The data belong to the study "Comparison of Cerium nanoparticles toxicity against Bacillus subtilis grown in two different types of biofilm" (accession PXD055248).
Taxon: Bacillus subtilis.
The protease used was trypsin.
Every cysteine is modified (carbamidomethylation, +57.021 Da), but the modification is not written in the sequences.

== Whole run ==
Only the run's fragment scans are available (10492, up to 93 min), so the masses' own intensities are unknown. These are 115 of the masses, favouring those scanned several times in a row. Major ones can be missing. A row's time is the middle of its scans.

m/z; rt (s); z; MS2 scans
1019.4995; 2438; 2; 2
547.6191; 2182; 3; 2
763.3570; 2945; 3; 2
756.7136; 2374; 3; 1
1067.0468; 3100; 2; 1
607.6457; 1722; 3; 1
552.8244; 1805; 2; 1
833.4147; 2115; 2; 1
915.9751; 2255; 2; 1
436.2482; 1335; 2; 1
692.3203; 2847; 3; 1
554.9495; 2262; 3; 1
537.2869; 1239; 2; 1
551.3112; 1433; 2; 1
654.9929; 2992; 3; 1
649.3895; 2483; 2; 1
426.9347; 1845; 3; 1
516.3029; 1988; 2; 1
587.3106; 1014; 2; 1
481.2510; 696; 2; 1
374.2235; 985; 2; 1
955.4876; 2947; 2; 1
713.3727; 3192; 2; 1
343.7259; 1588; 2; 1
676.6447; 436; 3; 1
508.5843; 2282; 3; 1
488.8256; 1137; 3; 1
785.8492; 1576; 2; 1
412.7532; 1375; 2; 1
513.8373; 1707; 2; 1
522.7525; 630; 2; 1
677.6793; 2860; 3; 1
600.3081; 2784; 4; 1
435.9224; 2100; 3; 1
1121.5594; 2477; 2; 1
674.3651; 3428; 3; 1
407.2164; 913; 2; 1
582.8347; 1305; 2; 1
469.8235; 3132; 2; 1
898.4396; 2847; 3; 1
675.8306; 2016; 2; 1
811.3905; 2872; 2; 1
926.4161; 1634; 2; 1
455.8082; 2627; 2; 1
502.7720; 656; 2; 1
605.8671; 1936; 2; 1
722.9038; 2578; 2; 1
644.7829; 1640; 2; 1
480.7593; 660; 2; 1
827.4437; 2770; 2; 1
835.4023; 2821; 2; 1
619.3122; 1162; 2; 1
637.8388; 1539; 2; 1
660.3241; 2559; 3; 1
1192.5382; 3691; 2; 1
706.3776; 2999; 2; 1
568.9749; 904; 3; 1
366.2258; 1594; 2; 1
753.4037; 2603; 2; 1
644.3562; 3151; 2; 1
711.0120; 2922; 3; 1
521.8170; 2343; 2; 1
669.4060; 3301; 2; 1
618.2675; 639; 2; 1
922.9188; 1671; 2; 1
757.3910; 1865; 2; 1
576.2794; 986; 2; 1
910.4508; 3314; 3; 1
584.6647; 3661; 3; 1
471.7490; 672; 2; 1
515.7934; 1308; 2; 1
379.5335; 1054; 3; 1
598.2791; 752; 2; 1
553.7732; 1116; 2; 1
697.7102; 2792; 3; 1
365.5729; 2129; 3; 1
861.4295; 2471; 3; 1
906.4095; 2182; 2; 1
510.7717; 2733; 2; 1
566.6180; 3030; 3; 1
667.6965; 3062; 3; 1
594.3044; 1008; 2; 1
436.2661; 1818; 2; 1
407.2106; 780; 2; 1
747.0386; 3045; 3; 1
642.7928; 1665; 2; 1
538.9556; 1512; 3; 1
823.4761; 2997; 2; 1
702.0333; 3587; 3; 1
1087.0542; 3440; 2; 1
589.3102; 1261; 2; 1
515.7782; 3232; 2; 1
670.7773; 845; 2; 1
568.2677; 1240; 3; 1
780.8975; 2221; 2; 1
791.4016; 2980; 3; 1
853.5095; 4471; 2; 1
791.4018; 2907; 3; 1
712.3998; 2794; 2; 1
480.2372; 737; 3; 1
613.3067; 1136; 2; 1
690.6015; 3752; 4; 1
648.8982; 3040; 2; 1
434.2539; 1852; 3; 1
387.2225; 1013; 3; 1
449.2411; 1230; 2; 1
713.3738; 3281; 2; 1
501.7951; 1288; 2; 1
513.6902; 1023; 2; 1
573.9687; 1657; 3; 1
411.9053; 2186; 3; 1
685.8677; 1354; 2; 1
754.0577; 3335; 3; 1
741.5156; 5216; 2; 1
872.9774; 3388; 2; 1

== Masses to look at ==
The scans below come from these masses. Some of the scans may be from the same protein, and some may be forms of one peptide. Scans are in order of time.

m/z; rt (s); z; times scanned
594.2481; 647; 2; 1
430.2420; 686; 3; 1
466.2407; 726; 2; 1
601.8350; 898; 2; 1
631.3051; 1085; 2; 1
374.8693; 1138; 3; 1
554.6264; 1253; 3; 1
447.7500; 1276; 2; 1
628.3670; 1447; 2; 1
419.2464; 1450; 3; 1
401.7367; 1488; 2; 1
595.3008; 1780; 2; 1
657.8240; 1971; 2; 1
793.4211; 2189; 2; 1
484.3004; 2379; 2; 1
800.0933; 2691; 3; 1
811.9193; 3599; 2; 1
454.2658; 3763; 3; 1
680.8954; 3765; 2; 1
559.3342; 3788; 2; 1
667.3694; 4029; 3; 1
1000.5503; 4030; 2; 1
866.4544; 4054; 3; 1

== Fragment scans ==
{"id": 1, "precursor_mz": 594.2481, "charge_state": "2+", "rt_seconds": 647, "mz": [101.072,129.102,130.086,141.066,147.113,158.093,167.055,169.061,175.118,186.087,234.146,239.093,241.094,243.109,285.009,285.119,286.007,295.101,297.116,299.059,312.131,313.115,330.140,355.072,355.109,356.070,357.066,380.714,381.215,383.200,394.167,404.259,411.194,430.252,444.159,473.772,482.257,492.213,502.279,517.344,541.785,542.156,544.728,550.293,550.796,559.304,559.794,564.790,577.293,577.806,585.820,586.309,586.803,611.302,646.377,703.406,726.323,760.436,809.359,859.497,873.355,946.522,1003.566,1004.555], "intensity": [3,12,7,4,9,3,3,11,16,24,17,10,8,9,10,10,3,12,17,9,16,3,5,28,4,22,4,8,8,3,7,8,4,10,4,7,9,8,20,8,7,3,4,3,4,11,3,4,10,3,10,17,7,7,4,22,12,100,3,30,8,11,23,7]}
Marked peaks: y1 at 147.113; y2 at 234.146; y3 at 381.215; y4 at 482.257; y5 at 611.302; y6 at 726.323; y7 at 873.355; y1-H2O at 129.102; y1-NH3 at 130.086; y8-H2O(2+) at 492.213; b2-H2O at 169.061; b3-H2O at 297.116; b4-H2O at 444.159; Imm-Q at 101.072
Best hit: EGQM[Oxidation]DETFSK
Assignment confidence: very strong
Other candidates: none in contention
Source protein: Foldase protein PrsA (prsA, P24327)
Probable second peptide in the scan: ANGSVGGEITKR (2+, m/z 594.82): y1 at 175.118; b2 at 186.087; b3 at 243.109; b4 at 330.140; y3 at 404.259; y4 at 517.344; y6 at 703.406; y8 at 859.497

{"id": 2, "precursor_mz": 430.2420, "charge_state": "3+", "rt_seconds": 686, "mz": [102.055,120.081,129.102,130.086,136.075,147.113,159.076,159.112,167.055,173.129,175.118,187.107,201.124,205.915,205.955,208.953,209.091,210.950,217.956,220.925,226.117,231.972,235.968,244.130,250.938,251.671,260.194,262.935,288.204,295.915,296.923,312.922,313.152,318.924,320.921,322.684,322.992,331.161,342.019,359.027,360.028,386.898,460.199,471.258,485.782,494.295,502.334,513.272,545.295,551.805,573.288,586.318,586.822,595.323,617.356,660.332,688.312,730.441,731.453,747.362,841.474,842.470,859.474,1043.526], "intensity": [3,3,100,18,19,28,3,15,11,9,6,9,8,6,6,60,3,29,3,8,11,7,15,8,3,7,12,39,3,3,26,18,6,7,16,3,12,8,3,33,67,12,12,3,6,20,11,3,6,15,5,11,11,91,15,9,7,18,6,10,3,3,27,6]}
Marked peaks: y1 at 147.113; y2 at 260.194; y4 at 502.334; y4(2+) at 251.671; y5 at 617.356; y6 at 730.441; y7 at 859.474; y8(2+) at 494.295; y9(2+) at 551.805; y10(2+) at 595.323; b2 at 187.107; y1-H2O at 129.102; y1-NH3 at 130.086; y7-H2O at 841.474; y7-NH3 at 842.470; y8-NH3(2+) at 485.782; y10-H2O(2+) at 586.318; y10-NH3(2+) at 586.822; a2 at 159.112; int(SDK-H2O) at 313.152; int(SDK) at 331.161; int(SDKE) at 460.199; int(IDNK) at 471.258; Imm-E at 102.055
Best hit: VSDKEIDNKLK
Assignment confidence: very strong
Other candidates: none in contention
Source protein: Foldase protein PrsA (prsA, P24327)

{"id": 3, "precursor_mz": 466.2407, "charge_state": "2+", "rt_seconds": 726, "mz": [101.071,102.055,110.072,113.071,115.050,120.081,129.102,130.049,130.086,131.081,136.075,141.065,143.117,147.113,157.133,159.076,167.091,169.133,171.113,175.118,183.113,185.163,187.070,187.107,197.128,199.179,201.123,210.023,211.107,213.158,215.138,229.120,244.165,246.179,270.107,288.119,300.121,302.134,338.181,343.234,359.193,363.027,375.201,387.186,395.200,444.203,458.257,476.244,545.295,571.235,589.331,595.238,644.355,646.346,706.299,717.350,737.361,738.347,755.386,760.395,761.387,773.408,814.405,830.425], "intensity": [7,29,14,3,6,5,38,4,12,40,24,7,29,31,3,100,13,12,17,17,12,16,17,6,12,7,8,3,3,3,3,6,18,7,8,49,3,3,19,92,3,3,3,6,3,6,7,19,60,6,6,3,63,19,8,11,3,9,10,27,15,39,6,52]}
Marked peaks: y1 at 147.113; y2 at 246.179; y3 at 343.234; y4 at 458.257; y5 at 545.295; y6 at 644.355; y7 at 773.408; y8 at 830.425; b2 at 159.076; b3 at 288.119; b4 at 387.186; y1-H2O at 129.102; y1-NH3 at 130.086; y7-H2O at 755.386; b2-H2O at 141.065; b3-H2O at 270.107; b6-H2O at 571.235; a2 at 131.081; a4 at 359.193; int(PV-CO) at 169.133; int(GE) at 187.070; int(VS) at 187.107; int(PV) at 197.128; int(EV-CO) at 201.123; int(EV-H2O) at 211.107; int(EV) at 229.120; int(SDP) at 300.121; int(VSD) at 302.134; Imm-E at 102.055
Best hit: TGEVSDPVK
Assignment confidence: very strong
Other candidates: none in contention
Source protein: Foldase protein PrsA (prsA, P24327)

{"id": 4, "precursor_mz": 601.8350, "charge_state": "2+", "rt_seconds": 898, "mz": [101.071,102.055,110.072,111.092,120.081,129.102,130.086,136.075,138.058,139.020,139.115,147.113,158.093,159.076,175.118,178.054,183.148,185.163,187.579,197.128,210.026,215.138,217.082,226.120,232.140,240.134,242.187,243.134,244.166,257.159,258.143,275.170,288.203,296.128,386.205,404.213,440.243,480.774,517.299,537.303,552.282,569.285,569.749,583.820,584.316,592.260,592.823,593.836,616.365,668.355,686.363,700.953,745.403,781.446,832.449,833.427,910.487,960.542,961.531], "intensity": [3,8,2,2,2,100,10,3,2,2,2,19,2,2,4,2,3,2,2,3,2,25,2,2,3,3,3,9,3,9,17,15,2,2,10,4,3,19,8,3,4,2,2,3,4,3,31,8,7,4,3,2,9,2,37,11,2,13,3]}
Marked peaks: y1 at 147.113; y2 at 275.170; y3 at 404.213; y4 at 517.299; y5 at 616.365; y6 at 745.403; y7 at 832.449; y8 at 960.542; y8(2+) at 480.774; b2 at 243.134; b6 at 686.363; y1-H2O at 129.102; y1-NH3 at 130.086; y2-H2O at 257.159; y2-NH3 at 258.143; y3-H2O at 386.205; b4-H2O at 440.243; b5-H2O at 569.285; b6-H2O at 668.355; b7-H2O at 781.446; b8-H2O at 910.487; a1 at 102.055; a2 at 215.138; precursor-H2O(2+) at 592.823; int(SE) at 217.082; int(LK) at 242.187; Imm-Q at 101.071
Best hit: ELKSEVLEQK
Assignment confidence: very strong
Other candidates: none in contention
Source protein: Foldase protein PrsA (prsA, P24327)

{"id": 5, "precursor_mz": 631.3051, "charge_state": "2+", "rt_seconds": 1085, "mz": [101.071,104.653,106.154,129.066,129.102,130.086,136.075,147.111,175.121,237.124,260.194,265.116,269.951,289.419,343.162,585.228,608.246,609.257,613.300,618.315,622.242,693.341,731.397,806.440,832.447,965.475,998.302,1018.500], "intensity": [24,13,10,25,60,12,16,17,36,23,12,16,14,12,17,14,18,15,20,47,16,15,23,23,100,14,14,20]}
Marked peaks: y1 at 175.121; y5 at 618.315; y6 at 731.397; y7 at 832.447; y9 at 1018.500; b2 at 129.066; a2 at 101.071
Best hit: GADGETIDQISR
Assignment confidence: very strong
Other candidates: none in contention
Source protein: Thymidylate synthase 2 (thyA2, P11044)

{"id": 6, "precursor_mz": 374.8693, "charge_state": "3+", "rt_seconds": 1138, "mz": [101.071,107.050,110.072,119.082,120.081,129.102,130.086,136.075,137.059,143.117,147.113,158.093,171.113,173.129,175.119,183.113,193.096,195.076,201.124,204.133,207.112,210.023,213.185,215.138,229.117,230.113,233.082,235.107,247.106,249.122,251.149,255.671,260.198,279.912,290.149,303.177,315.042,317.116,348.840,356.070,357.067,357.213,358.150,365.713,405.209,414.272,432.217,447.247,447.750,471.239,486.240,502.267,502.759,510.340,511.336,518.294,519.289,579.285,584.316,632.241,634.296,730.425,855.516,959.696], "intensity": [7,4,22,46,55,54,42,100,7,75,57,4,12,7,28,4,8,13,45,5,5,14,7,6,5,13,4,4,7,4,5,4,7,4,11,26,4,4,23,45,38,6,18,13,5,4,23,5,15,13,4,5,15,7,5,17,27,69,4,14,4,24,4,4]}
Marked peaks: y1 at 147.113; y2 at 260.198; y4 at 510.340; y4(2+) at 255.671; y6 at 730.425; y6(2+) at 365.713; y7(2+) at 447.247; b2 at 230.113; y1-H2O at 129.102; y1-NH3 at 130.086; y8-NH3(2+) at 502.759; int(GYH) at 358.150; int(GYHI) at 471.239; Imm-Q at 101.071; Imm-H at 110.072; Imm-Y at 136.075
Best hit: TQYGYHIIK
Assignment confidence: very strong
Other candidates: none in contention
Source protein: Foldase protein PrsA (prsA, P24327)

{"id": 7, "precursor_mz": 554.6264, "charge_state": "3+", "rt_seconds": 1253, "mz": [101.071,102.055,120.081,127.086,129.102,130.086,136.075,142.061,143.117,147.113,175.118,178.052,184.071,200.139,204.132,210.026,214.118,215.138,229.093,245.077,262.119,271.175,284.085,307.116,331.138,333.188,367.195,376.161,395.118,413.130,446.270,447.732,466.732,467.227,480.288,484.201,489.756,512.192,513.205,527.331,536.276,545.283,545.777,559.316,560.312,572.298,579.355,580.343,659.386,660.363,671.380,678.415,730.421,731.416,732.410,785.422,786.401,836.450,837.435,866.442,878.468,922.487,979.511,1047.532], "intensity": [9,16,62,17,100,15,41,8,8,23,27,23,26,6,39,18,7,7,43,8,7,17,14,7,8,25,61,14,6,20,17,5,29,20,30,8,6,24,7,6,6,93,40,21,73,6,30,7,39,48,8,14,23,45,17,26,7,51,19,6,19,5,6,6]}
Marked peaks: y1 at 175.118; y3 at 333.188; y4 at 446.270; y5 at 560.312; y6 at 659.386; y7 at 730.421; y10(2+) at 545.777; b5 at 572.298; b6 at 671.380; b7 at 785.422; b8(2+) at 466.732; Imm-E at 102.055
Best hit: KVNTEVNM[Oxidation]AVNLGTR
Assignment confidence: very strong
Other candidates: none in contention
Source protein: Intracellular exo-alpha-(1->5)-L-arabinofuranosidase 1 (abfA, P94531)
Probable second peptide in the scan: QGDEVVIYGK (2+, m/z 554.29): y1 at 147.113; y2 at 204.132; y3 at 367.195; y6 at 678.415; y8 at 922.487; y9 at 979.511

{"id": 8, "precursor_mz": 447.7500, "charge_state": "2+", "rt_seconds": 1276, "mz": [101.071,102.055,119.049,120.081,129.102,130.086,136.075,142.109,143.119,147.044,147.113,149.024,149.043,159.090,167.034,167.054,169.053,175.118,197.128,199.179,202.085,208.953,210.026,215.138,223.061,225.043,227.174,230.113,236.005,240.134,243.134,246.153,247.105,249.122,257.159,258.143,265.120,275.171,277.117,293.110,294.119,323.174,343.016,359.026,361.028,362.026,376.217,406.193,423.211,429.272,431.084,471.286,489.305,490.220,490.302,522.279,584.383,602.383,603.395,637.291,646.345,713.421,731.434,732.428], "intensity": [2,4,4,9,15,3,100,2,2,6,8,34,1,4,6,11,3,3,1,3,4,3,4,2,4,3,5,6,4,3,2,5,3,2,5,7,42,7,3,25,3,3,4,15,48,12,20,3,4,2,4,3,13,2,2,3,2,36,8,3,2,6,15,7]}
Marked peaks: y1 at 147.113; y2 at 275.171; y3 at 376.217; y4 at 489.305; y5 at 602.383; y6 at 731.434; b2 at 293.110; b3 at 406.193; y1-H2O at 129.102; y1-NH3 at 130.086; y2-H2O at 257.159; y2-NH3 at 258.143; y4-H2O at 471.286; y5-H2O at 584.383; y6-H2O at 713.421; a2 at 265.120; int(LT-H2O) at 197.128; int(LL-CO) at 199.179; int(LT) at 215.138; int(LL) at 227.174; int(TQ) at 230.113; int(EL) at 243.134; Imm-Q at 101.071; Imm-E at 102.055; Imm-Y at 136.075
Best hit: YELLTQK
Assignment confidence: very strong
Other candidates: none in contention
Source protein: Foldase protein PrsA (prsA, P24327)

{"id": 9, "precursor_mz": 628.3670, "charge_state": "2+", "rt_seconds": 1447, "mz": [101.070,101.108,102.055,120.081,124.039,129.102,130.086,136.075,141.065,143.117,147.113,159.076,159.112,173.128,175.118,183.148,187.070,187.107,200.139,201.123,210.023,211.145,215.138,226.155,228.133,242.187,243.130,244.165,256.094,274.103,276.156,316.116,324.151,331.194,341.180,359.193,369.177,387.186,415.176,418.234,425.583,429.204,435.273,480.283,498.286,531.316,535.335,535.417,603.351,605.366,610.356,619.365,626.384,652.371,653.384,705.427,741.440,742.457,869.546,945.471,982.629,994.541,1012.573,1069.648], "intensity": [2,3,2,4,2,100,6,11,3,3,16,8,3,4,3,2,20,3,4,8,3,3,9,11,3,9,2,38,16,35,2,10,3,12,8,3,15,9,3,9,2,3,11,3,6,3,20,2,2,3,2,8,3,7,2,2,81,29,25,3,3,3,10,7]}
Marked peaks: y1 at 147.113; y2 at 244.165; y3 at 331.194; y4 at 418.234; y5 at 531.316; y7 at 741.440; y8 at 869.546; y8(2+) at 435.273; y9 at 982.629; y10 at 1069.648; y10(2+) at 535.335; b2 at 187.070; b3 at 274.103; b4 at 387.186; b10 at 1012.573; y1-H2O at 129.102; y1-NH3 at 130.086; y2-H2O at 226.155; y6-H2O at 626.384; b3-H2O at 256.094; b4-H2O at 369.177; b10-H2O at 994.541; a2 at 159.076; a4 at 359.193; precursor-H2O(2+) at 619.365; int(SL-CO) at 173.128; int(PL-CO) at 183.148; int(SL) at 201.123; int(PL) at 211.145; int(LK) at 242.187; Imm-K at 101.108; Imm-E at 102.055
Best hit: GESLKPLISSPK
Assignment confidence: very strong
Other candidates: none in contention
Source protein: Intracellular exo-alpha-(1->5)-L-arabinofuranosidase 1 (abfA, P94531)

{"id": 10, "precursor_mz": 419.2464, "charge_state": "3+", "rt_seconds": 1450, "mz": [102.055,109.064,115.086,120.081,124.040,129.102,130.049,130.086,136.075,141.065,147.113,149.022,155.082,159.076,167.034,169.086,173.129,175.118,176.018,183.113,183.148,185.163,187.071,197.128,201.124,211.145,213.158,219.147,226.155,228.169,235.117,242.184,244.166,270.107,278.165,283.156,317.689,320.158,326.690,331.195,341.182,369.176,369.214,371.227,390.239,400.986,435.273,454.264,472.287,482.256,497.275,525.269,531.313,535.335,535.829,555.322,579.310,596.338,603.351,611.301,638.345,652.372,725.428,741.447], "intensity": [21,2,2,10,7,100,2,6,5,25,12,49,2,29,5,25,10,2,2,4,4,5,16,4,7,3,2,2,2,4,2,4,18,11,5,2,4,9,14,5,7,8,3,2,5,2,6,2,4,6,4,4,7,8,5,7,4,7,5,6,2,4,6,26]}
Same neutral mass as scan 9, in a different charge state and at about the same time. Shared peaks include scan 9's b2, y1, y2, y3, y5, y7, y8(2+) and y10(2+).
Marked peaks: y1 at 147.113; y2 at 244.166; y3 at 331.195; y5 at 531.313; y7 at 741.447; y7(2+) at 371.227; y8(2+) at 435.273; y10(2+) at 535.335; b2 at 187.071; b7 at 725.428; b11(2+) at 555.322; y1-H2O at 129.102; y1-NH3 at 130.086; y2-H2O at 226.155; b4-H2O at 369.176; b5-H2O at 497.275; b9-H2O(2+) at 454.264; a2 at 159.076; Imm-E at 102.055
Best hit: GESLKPLISSPK
Assignment confidence: very strong
Other candidates: none in contention
Source protein: Intracellular exo-alpha-(1->5)-L-arabinofuranosidase 1 (abfA, P94531)

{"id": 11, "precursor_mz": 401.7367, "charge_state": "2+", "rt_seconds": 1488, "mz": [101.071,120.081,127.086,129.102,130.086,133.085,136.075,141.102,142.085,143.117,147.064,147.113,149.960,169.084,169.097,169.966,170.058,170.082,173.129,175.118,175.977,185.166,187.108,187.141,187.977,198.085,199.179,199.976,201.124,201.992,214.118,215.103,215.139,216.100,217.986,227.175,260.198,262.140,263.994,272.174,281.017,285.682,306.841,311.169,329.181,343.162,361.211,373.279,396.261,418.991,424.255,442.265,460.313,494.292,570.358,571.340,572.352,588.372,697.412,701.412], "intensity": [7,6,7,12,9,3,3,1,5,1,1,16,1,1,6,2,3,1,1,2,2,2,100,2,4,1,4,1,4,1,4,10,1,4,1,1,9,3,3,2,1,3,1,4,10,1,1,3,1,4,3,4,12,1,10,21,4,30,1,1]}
Marked peaks: y1 at 147.113; y2 at 260.198; y3 at 373.279; y4 at 460.313; y5 at 588.372; b2 at 215.103; b3 at 343.162; y1-H2O at 129.102; y1-NH3 at 130.086; y5-H2O at 570.358; y5-NH3 at 571.340; y5-H2O(2+) at 285.682; a2 at 187.108; int(SL-CO) at 173.129; int(LI-CO) at 199.179; int(SL) at 201.124; int(QS) at 216.100; int(LI) at 227.175; int(QSL-H2O) at 311.169; int(QSL) at 329.181; int(QSLI) at 442.265; Imm-Q at 101.071
Best hit: DVQSLIK
Assignment confidence: very strong
Other candidates: none in contention
Source protein: Intracellular exo-alpha-(1->5)-L-arabinofuranosidase 1 (abfA, P94531)

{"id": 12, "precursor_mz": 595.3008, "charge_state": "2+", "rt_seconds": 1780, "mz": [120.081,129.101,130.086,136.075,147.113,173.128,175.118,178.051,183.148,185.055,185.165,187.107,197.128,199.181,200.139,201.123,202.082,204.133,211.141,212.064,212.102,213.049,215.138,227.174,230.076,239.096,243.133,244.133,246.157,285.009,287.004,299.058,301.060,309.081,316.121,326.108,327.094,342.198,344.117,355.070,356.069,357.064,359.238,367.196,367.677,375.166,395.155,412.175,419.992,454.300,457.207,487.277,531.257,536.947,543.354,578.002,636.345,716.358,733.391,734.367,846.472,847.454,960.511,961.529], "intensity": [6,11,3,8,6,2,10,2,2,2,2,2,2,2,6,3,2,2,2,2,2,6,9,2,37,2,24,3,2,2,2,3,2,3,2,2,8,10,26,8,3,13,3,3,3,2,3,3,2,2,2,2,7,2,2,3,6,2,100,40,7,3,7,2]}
Marked peaks: y1 at 175.118; y2 at 246.157; y3 at 359.238; y5 at 636.345; y6 at 733.391; y6(2+) at 367.196; y7 at 846.472; y8 at 960.511; b2 at 230.076; b3 at 344.117; b4 at 457.207; y6-NH3 at 716.358; b2-H2O at 212.064; b2-NH3 at 213.049; b3-H2O at 326.108; b3-NH3 at 327.094; a2 at 202.082; a3 at 316.121; int(LP-CO) at 183.148; int(LP) at 211.141; int(PN) at 212.102; int(PNY) at 375.166; Imm-Y at 136.075
Best hit: DNNLPNYLAR
Assignment confidence: very strong
Other candidates: none in contention
Source protein: Intracellular exo-alpha-(1->5)-L-arabinofuranosidase 1 (abfA, P94531)

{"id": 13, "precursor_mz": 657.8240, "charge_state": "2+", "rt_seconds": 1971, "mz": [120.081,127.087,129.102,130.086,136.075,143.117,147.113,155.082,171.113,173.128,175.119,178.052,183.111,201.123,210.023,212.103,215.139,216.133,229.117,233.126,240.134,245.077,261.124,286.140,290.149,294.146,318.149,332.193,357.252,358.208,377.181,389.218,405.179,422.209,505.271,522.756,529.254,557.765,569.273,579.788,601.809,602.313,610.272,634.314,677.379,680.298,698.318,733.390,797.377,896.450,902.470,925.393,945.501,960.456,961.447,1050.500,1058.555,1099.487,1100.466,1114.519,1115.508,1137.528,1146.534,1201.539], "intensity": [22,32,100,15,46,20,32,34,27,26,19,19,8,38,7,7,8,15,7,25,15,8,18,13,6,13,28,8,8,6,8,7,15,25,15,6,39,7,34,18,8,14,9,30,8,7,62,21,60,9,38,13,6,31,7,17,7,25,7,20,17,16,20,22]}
Marked peaks: y1 at 147.113; y2 at 294.146; y4 at 422.209; y5 at 569.273; y6 at 698.318; y7 at 797.377; y8 at 960.456; y9(2+) at 529.254; y10 at 1114.519; y10(2+) at 557.765; y11 at 1201.539; b2 at 201.123; y1-H2O at 129.102; y1-NH3 at 130.086; y4-CH4SO at 358.208; y4-NH3 at 405.179; y6-CH4SO at 634.314; y6-H2O at 680.298; y7-CH4SO at 733.390; y8-CH4SO at 896.450; b2-H2O at 183.111; b3-H2O at 240.134; a2 at 173.128; int(GP-CO) at 127.087; int(GP) at 155.082; int(VE) at 229.117; int(PY-CO) at 233.126; int(PY) at 261.124; Imm-F at 120.081; Imm-Y at 136.075
Best hit: LSGPYVEFGAM[Oxidation]K
Assignment confidence: very strong
Other candidates: none in contention
Source protein: Putative amidohydrolase YtcJ (ytcJ, O34355)

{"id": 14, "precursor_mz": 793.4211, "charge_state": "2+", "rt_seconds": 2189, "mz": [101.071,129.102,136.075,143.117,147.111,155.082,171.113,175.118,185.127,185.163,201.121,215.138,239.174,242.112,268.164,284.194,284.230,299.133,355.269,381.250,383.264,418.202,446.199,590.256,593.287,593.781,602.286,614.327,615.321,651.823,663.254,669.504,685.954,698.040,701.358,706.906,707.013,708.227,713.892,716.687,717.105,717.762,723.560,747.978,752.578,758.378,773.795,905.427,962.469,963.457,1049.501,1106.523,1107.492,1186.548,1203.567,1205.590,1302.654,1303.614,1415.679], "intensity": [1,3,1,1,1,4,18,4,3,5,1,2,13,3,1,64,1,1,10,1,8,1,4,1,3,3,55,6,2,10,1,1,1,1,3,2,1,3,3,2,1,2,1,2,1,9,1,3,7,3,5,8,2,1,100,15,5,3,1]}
Marked peaks: y1 at 175.118; y5 at 614.327; y6 at 701.358; y7 at 758.378; y9 at 962.469; y10 at 1049.501; y11 at 1106.523; y12 at 1203.567; y12(2+) at 602.286; y13 at 1302.654; y13(2+) at 651.823; b2 at 171.113; b3 at 284.194; b4 at 383.264; y12-NH3 at 1186.548; y12-H2O(2+) at 593.287; y12-NH3(2+) at 593.781; a2 at 143.117; a4 at 355.269; int(PG) at 155.082; int(AI) at 185.127; int(PGS) at 242.112; int(PGSG) at 299.133; int(AIVP) at 381.250
Best hit: VAIVPGSGFGSPENVR
Assignment confidence: very strong
Other candidates: none in contention
Source protein: Aspartate aminotransferase (aspB, P53001)

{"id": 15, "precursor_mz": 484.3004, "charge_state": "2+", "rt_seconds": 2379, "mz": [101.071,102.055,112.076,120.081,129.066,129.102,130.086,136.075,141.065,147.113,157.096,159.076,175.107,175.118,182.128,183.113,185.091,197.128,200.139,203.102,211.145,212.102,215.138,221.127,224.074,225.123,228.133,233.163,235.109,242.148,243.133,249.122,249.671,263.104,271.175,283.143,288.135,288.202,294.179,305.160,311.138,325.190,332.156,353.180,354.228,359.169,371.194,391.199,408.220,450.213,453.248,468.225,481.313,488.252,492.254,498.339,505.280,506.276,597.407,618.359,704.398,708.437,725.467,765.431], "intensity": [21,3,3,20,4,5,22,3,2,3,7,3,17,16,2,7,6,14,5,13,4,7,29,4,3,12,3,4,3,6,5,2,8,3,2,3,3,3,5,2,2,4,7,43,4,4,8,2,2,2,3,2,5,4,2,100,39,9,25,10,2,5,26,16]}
Marked peaks: y1 at 175.118; y2 at 288.202; y4 at 498.339; y4(2+) at 249.671; y5 at 597.407; y6 at 725.467; b2 at 243.133; b3 at 371.194; y2-NH3 at 271.175; y4-NH3 at 481.313; y6-NH3 at 708.437; b2-H2O at 225.123; b3-H2O at 353.180; a1 at 102.055; a2 at 215.138; int(VP) at 197.128; int(QV-CO) at 200.139; int(PI) at 211.145; int(QV) at 228.133; int(LQ) at 242.148; Imm-Q at 101.071
Best hit: ELQVPIIR
Assignment confidence: very strong
Other candidates: none in contention
Source protein: Intracellular exo-alpha-(1->5)-L-arabinofuranosidase 1 (abfA, P94531)

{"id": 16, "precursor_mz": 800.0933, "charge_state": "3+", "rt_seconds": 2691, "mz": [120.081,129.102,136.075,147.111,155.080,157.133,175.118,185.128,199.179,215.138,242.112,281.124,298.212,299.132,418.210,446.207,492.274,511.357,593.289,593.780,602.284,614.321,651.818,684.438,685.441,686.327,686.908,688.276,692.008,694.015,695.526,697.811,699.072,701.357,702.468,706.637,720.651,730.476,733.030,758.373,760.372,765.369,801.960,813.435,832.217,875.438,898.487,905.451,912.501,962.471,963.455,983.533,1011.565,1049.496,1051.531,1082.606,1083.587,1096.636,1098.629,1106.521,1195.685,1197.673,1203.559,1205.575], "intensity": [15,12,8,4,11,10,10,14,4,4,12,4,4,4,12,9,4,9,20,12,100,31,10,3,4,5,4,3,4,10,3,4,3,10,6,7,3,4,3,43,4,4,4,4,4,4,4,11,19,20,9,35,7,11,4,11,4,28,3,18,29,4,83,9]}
Relative to scan 14, the neutral mass is about 812.43 Da heavier. Recurring here: scan 14's y6, y7, y9, y10, y11, y12, y12(2+) and y13(2+). Moved by the same mass: that scan's b2 to 983.533 (b9 here), b3 to 1096.636 (b10 here), b4 to 1195.685 (b11 here).
Marked peaks: y1 at 175.118; y5 at 614.321; y6 at 701.357; y7 at 758.373; y8 at 905.451; y9 at 962.471; y10 at 1049.496; y11 at 1106.521; y12 at 1203.559; y12(2+) at 602.284; y13(2+) at 651.818; b2 at 185.128; b3 at 298.212; b7 at 813.435; b8 at 912.501; b9 at 983.533; b9(2+) at 492.274; b10 at 1096.636; b11 at 1195.685; y12-H2O(2+) at 593.289; y12-NH3(2+) at 593.780; a2 at 157.133; int(PG) at 155.080; int(PGS) at 242.112; int(PGSG) at 299.132; Imm-F at 120.081
Best hit: ALLEEEKVAIVPGSGFGSPENVR
Assignment confidence: very strong
Other candidates: none in contention
Source protein: Aspartate aminotransferase (aspB, P53001)

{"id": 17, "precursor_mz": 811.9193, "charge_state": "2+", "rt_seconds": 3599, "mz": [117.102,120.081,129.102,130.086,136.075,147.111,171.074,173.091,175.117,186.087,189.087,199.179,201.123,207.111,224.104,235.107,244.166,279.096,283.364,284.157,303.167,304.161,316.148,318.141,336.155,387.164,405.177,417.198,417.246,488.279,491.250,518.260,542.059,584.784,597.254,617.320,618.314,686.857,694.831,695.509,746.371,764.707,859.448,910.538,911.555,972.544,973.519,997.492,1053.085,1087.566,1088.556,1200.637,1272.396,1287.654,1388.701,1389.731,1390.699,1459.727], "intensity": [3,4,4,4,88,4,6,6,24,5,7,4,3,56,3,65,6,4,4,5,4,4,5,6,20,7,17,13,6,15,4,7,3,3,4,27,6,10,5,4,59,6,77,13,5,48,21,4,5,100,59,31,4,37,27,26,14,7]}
Marked peaks: y1 at 175.117; y2 at 304.161; y3 at 417.246; y4 at 488.279; y5 at 617.320; y6 at 746.371; y7 at 859.448; y8 at 972.544; y9 at 1087.566; y10 at 1200.637; y11 at 1287.654; y12 at 1388.701; b2 at 235.107; b3 at 336.155; b3-H2O at 318.141; b4-H2O at 405.177; b5-H2O at 518.260; a2 at 207.111; int(TS-H2O) at 171.074; int(AT) at 173.091; int(TS) at 189.087; int(SL) at 201.123; int(SLD) at 316.148; int(TSLD) at 417.198; Imm-Y at 136.075
Best hit: YATSLDLLEEAIER
Assignment confidence: very strong
Other candidates: none in contention
Source protein: Aspartate aminotransferase (aspB, P53001)

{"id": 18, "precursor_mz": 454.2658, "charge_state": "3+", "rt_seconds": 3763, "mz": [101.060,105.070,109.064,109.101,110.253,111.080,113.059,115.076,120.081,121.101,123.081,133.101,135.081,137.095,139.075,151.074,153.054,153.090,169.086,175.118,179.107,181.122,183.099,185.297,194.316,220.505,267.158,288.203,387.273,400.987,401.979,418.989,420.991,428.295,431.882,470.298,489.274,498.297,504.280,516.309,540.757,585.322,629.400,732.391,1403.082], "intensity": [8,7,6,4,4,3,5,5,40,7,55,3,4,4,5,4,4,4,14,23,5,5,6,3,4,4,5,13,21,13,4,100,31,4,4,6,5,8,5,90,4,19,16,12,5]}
Marked peaks: y1 at 175.118; y2 at 288.203; y3 at 387.273; y4 at 516.309; y5 at 629.400; b4 at 470.298; b5 at 585.322; b6 at 732.391; y4-H2O at 498.297; int(LLDF) at 489.274; Imm-F at 120.081
Best hit: DKLLDFIEVLR
Assignment confidence: very strong
Other candidates: none in contention
Source protein: Uncharacterized metallophosphoesterase-like protein YydB (yydB, Q45600)

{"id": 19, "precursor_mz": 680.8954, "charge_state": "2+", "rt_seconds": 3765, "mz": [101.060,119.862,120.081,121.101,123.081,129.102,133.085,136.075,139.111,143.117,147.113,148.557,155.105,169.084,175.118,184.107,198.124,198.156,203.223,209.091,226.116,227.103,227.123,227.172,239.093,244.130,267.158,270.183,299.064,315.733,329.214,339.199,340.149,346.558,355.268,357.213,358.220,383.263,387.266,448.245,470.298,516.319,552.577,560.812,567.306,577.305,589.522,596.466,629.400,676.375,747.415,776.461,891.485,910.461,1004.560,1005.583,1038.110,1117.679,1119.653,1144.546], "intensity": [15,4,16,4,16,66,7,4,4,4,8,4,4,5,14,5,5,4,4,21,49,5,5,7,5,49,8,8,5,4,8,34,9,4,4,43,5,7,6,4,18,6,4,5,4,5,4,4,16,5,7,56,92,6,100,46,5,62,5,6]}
The same neutral mass as scan 18, at another charge and at about the same time. The peaks in common include that scan's b4, y1, y3, y4 and y5.
Marked peaks: y1 at 175.118; y3 at 387.266; y4 at 516.319; y5 at 629.400; y6 at 776.461; y7 at 891.485; y8 at 1004.560; y9 at 1117.679; b2 at 244.130; b3 at 357.213; b4 at 470.298; b2-H2O at 226.116; b2-NH3 at 227.103; b3-H2O at 339.199; b5-H2O at 567.306; a3 at 329.214; int(KLL) at 355.268; Imm-F at 120.081
Best hit: DKLLDFIEVLR
Assignment confidence: very strong
Other candidates: none in contention
Source protein: Uncharacterized metallophosphoesterase-like protein YydB (yydB, Q45600)

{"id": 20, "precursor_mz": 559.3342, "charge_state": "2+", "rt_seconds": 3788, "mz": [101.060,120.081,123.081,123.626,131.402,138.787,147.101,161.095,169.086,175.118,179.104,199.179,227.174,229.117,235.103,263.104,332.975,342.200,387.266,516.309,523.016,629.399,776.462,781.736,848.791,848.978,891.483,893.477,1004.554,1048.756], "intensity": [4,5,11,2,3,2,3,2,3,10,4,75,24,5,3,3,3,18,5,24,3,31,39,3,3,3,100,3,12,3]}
Compared with scan 18, the neutral mass is about 243.12 Da lighter. Shared peaks include that scan's y1, y3, y4 and y5. Moved by the same mass: scan 18's b4 to 227.174 (b2 here), b5 to 342.200 (b3 here).
Marked peaks: y1 at 175.118; y3 at 387.266; y4 at 516.309; y5 at 629.399; y6 at 776.462; y7 at 891.483; y8 at 1004.554; b2 at 227.174; b3 at 342.200; a2 at 199.179; int(LD) at 229.117; Imm-F at 120.081
Best hit: LLDFIEVLR
Assignment confidence: very strong
Other candidates: none in contention
Source protein: Uncharacterized metallophosphoesterase-like protein YydB (yydB, Q45600)

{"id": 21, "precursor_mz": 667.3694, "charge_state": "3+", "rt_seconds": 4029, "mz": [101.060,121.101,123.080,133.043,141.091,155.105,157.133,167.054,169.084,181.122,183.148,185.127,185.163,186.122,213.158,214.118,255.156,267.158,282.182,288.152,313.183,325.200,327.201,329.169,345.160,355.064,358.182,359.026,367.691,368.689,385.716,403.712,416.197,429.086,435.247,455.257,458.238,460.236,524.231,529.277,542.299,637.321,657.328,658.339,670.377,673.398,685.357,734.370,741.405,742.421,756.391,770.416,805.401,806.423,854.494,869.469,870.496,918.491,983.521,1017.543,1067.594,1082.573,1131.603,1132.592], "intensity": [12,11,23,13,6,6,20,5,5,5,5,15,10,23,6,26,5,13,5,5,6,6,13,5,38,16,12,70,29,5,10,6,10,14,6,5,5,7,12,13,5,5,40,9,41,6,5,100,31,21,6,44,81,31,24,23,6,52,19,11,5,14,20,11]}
Marked peaks: y4 at 524.231; y5 at 637.321; y6 at 734.370; y6(2+) at 367.691; y7 at 805.401; y8 at 918.491; y9 at 1017.543; y10 at 1131.603; b2 at 185.127; b3 at 345.160; b4 at 458.238; b5 at 529.277; b6 at 657.328; b7 at 770.416; b8 at 869.469; b9 at 983.521; y4-CH4SO at 460.236; y6-CH4SO at 670.377; y7-CH4SO at 741.405; y8-CH4SO at 854.494; a2 at 157.133; a7 at 742.421; int(LV-CO) at 185.163; int(VN-CO) at 186.122; int(LV) at 213.158; int(VN) at 214.118; int(LAQ) at 313.183; int(LVN) at 327.201; int(QLVN) at 455.257; Imm-C(cam) at 133.043
Best hit: IACLAQLVNVIAPIM[Oxidation]TEK
Assignment confidence: very strong
Other candidates: none in contention
Source protein: Intracellular exo-alpha-(1->5)-L-arabinofuranosidase 1 (abfA, P94531)

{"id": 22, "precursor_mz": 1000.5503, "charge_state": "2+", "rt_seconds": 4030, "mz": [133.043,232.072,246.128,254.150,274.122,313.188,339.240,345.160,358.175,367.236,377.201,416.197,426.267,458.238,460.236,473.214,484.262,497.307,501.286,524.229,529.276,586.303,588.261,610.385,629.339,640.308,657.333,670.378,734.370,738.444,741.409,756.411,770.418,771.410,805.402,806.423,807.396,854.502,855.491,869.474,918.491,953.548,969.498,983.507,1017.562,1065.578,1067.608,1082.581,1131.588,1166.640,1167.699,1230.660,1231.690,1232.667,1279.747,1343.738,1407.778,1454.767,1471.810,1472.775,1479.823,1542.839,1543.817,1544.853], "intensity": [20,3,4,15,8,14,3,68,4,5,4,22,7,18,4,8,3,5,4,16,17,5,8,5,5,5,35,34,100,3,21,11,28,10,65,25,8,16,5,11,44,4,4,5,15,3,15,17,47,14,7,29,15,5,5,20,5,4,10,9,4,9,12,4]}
Same neutral mass as scan 21, at another charge and at about the same time. Recurring here: scan 21's b8, b9, y4, y6, y7, y8, y9 and y10.
Marked peaks: y3 at 377.201; y4 at 524.229; y6 at 734.370; y7 at 805.402; y8 at 918.491; y9 at 1017.562; y10 at 1131.588; y11 at 1230.660; y12 at 1343.738; y13 at 1471.810; y14 at 1542.839; b3 at 345.160; b4 at 458.238; b5 at 529.276; b6 at 657.333; b7 at 770.418; b8 at 869.474; b9 at 983.507; b10 at 1082.581; y4-CH4SO at 460.236; y7-CH4SO at 741.409; y12-CH4SO at 1279.747; y13-NH3 at 1454.767; b6-NH3 at 640.308; b10-NH3 at 1065.578; a6 at 629.339; int(AC) at 232.072; int(CL) at 274.122; int(PIM[Oxidation]) at 358.175; int(LAQL) at 426.267; int(CLAQ) at 473.214; int(PIM[Oxidation]TE) at 588.261; Imm-C(cam) at 133.043
Best hit: IACLAQLVNVIAPIM[Oxidation]TEK
Assignment confidence: very strong
Other candidates: none in contention
Source protein: Intracellular exo-alpha-(1->5)-L-arabinofuranosidase 1 (abfA, P94531)

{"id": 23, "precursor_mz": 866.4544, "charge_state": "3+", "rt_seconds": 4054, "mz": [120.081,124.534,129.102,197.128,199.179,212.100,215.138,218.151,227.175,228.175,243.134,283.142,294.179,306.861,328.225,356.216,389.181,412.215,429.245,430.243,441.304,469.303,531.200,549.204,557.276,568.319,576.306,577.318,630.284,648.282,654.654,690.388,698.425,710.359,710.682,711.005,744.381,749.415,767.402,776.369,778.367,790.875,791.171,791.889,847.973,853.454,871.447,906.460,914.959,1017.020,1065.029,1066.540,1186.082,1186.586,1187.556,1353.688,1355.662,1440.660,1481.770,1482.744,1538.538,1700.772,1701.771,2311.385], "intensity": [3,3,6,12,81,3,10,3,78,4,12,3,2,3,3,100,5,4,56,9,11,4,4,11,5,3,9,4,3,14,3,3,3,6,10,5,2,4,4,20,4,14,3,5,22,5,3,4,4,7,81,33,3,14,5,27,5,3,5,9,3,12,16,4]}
Marked peaks: y2 at 218.151; y4 at 429.245; y5 at 576.306; y12 at 1353.688; y13 at 1481.770; y19(2+) at 1065.029; y21(2+) at 1186.082; b2 at 227.175; b3 at 356.216; b4 at 469.303; y1-H2O at 129.102; y4-NH3 at 412.215; a2 at 199.179; a3 at 328.225; a4 at 441.304; int(IE-CO) at 215.138; int(IE) at 243.134; int(PGFS) at 389.181; int(PGFSCV) at 648.282; Imm-F at 120.081; b2 M+1 at 228.175
Best hit: LIEIPGFSCVKPEGAFYLFPNAK
Assignment confidence: strong
Other candidates: none in contention
Source protein: Aspartate aminotransferase (aspB, P53001)

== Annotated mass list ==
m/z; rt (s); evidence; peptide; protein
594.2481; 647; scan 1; EGQM[Oxidation]DETFSK; prsA
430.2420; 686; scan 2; VSDKEIDNKLK; prsA
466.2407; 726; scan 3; TGEVSDPVK; prsA
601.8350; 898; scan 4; ELKSEVLEQK; prsA
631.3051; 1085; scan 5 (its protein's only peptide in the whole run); GADGETIDQISR; thyA2 (rests on one peptide)
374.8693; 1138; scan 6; TQYGYHIIK; prsA
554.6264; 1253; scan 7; KVNTEVNM[Oxidation]AVNLGTR; abfA
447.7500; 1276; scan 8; YELLTQK; prsA
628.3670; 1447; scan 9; GESLKPLISSPK; abfA
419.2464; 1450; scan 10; GESLKPLISSPK; abfA
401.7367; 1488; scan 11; DVQSLIK; abfA
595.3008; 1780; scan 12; DNNLPNYLAR; abfA
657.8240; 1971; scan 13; LSGPYVEFGAM[Oxidation]K; ytcJ
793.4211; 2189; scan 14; VAIVPGSGFGSPENVR; aspB
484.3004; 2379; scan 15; ELQVPIIR; abfA
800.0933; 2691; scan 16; ALLEEEKVAIVPGSGFGSPENVR; aspB
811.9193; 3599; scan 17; YATSLDLLEEAIER; aspB
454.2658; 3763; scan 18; DKLLDFIEVLR; yydB
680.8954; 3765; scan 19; DKLLDFIEVLR; yydB
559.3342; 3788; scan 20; LLDFIEVLR; yydB
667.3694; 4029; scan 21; IACLAQLVNVIAPIM[Oxidation]TEK; abfA
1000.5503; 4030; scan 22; IACLAQLVNVIAPIM[Oxidation]TEK; abfA
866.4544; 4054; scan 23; LIEIPGFSCVKPEGAFYLFPNAK; aspB

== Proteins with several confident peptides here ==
- Scans 1, 2, 3, 4, 6 and 8: 6 peptides of Foldase protein PrsA (prsA, P24327). These scans cover residues 69-79, 107-113, 188-197, 204-221 and 235-244 of its 292 residues.
- Scans 7, 9, 10, 11, 12, 15, 21 and 22: 6 peptides of Intracellular exo-alpha-(1->5)-L-arabinofuranosidase 1 (abfA, P94531). These scans cover residues 53-67, 116-130, 249-258, 344-361 and 383-394 of its 500 residues.
- Scans 14, 16, 17 and 23: 4 peptides of Aspartate aminotransferase (aspB, P53001). These scans cover residues 307-329, 346-368 and 371-384 of its 393 residues.
- Scans 18, 19 and 20: 2 peptides of Uncharacterized metallophosphoesterase-like protein YydB (yydB, Q45600). These scans cover residues 25-35 of its 481 residues.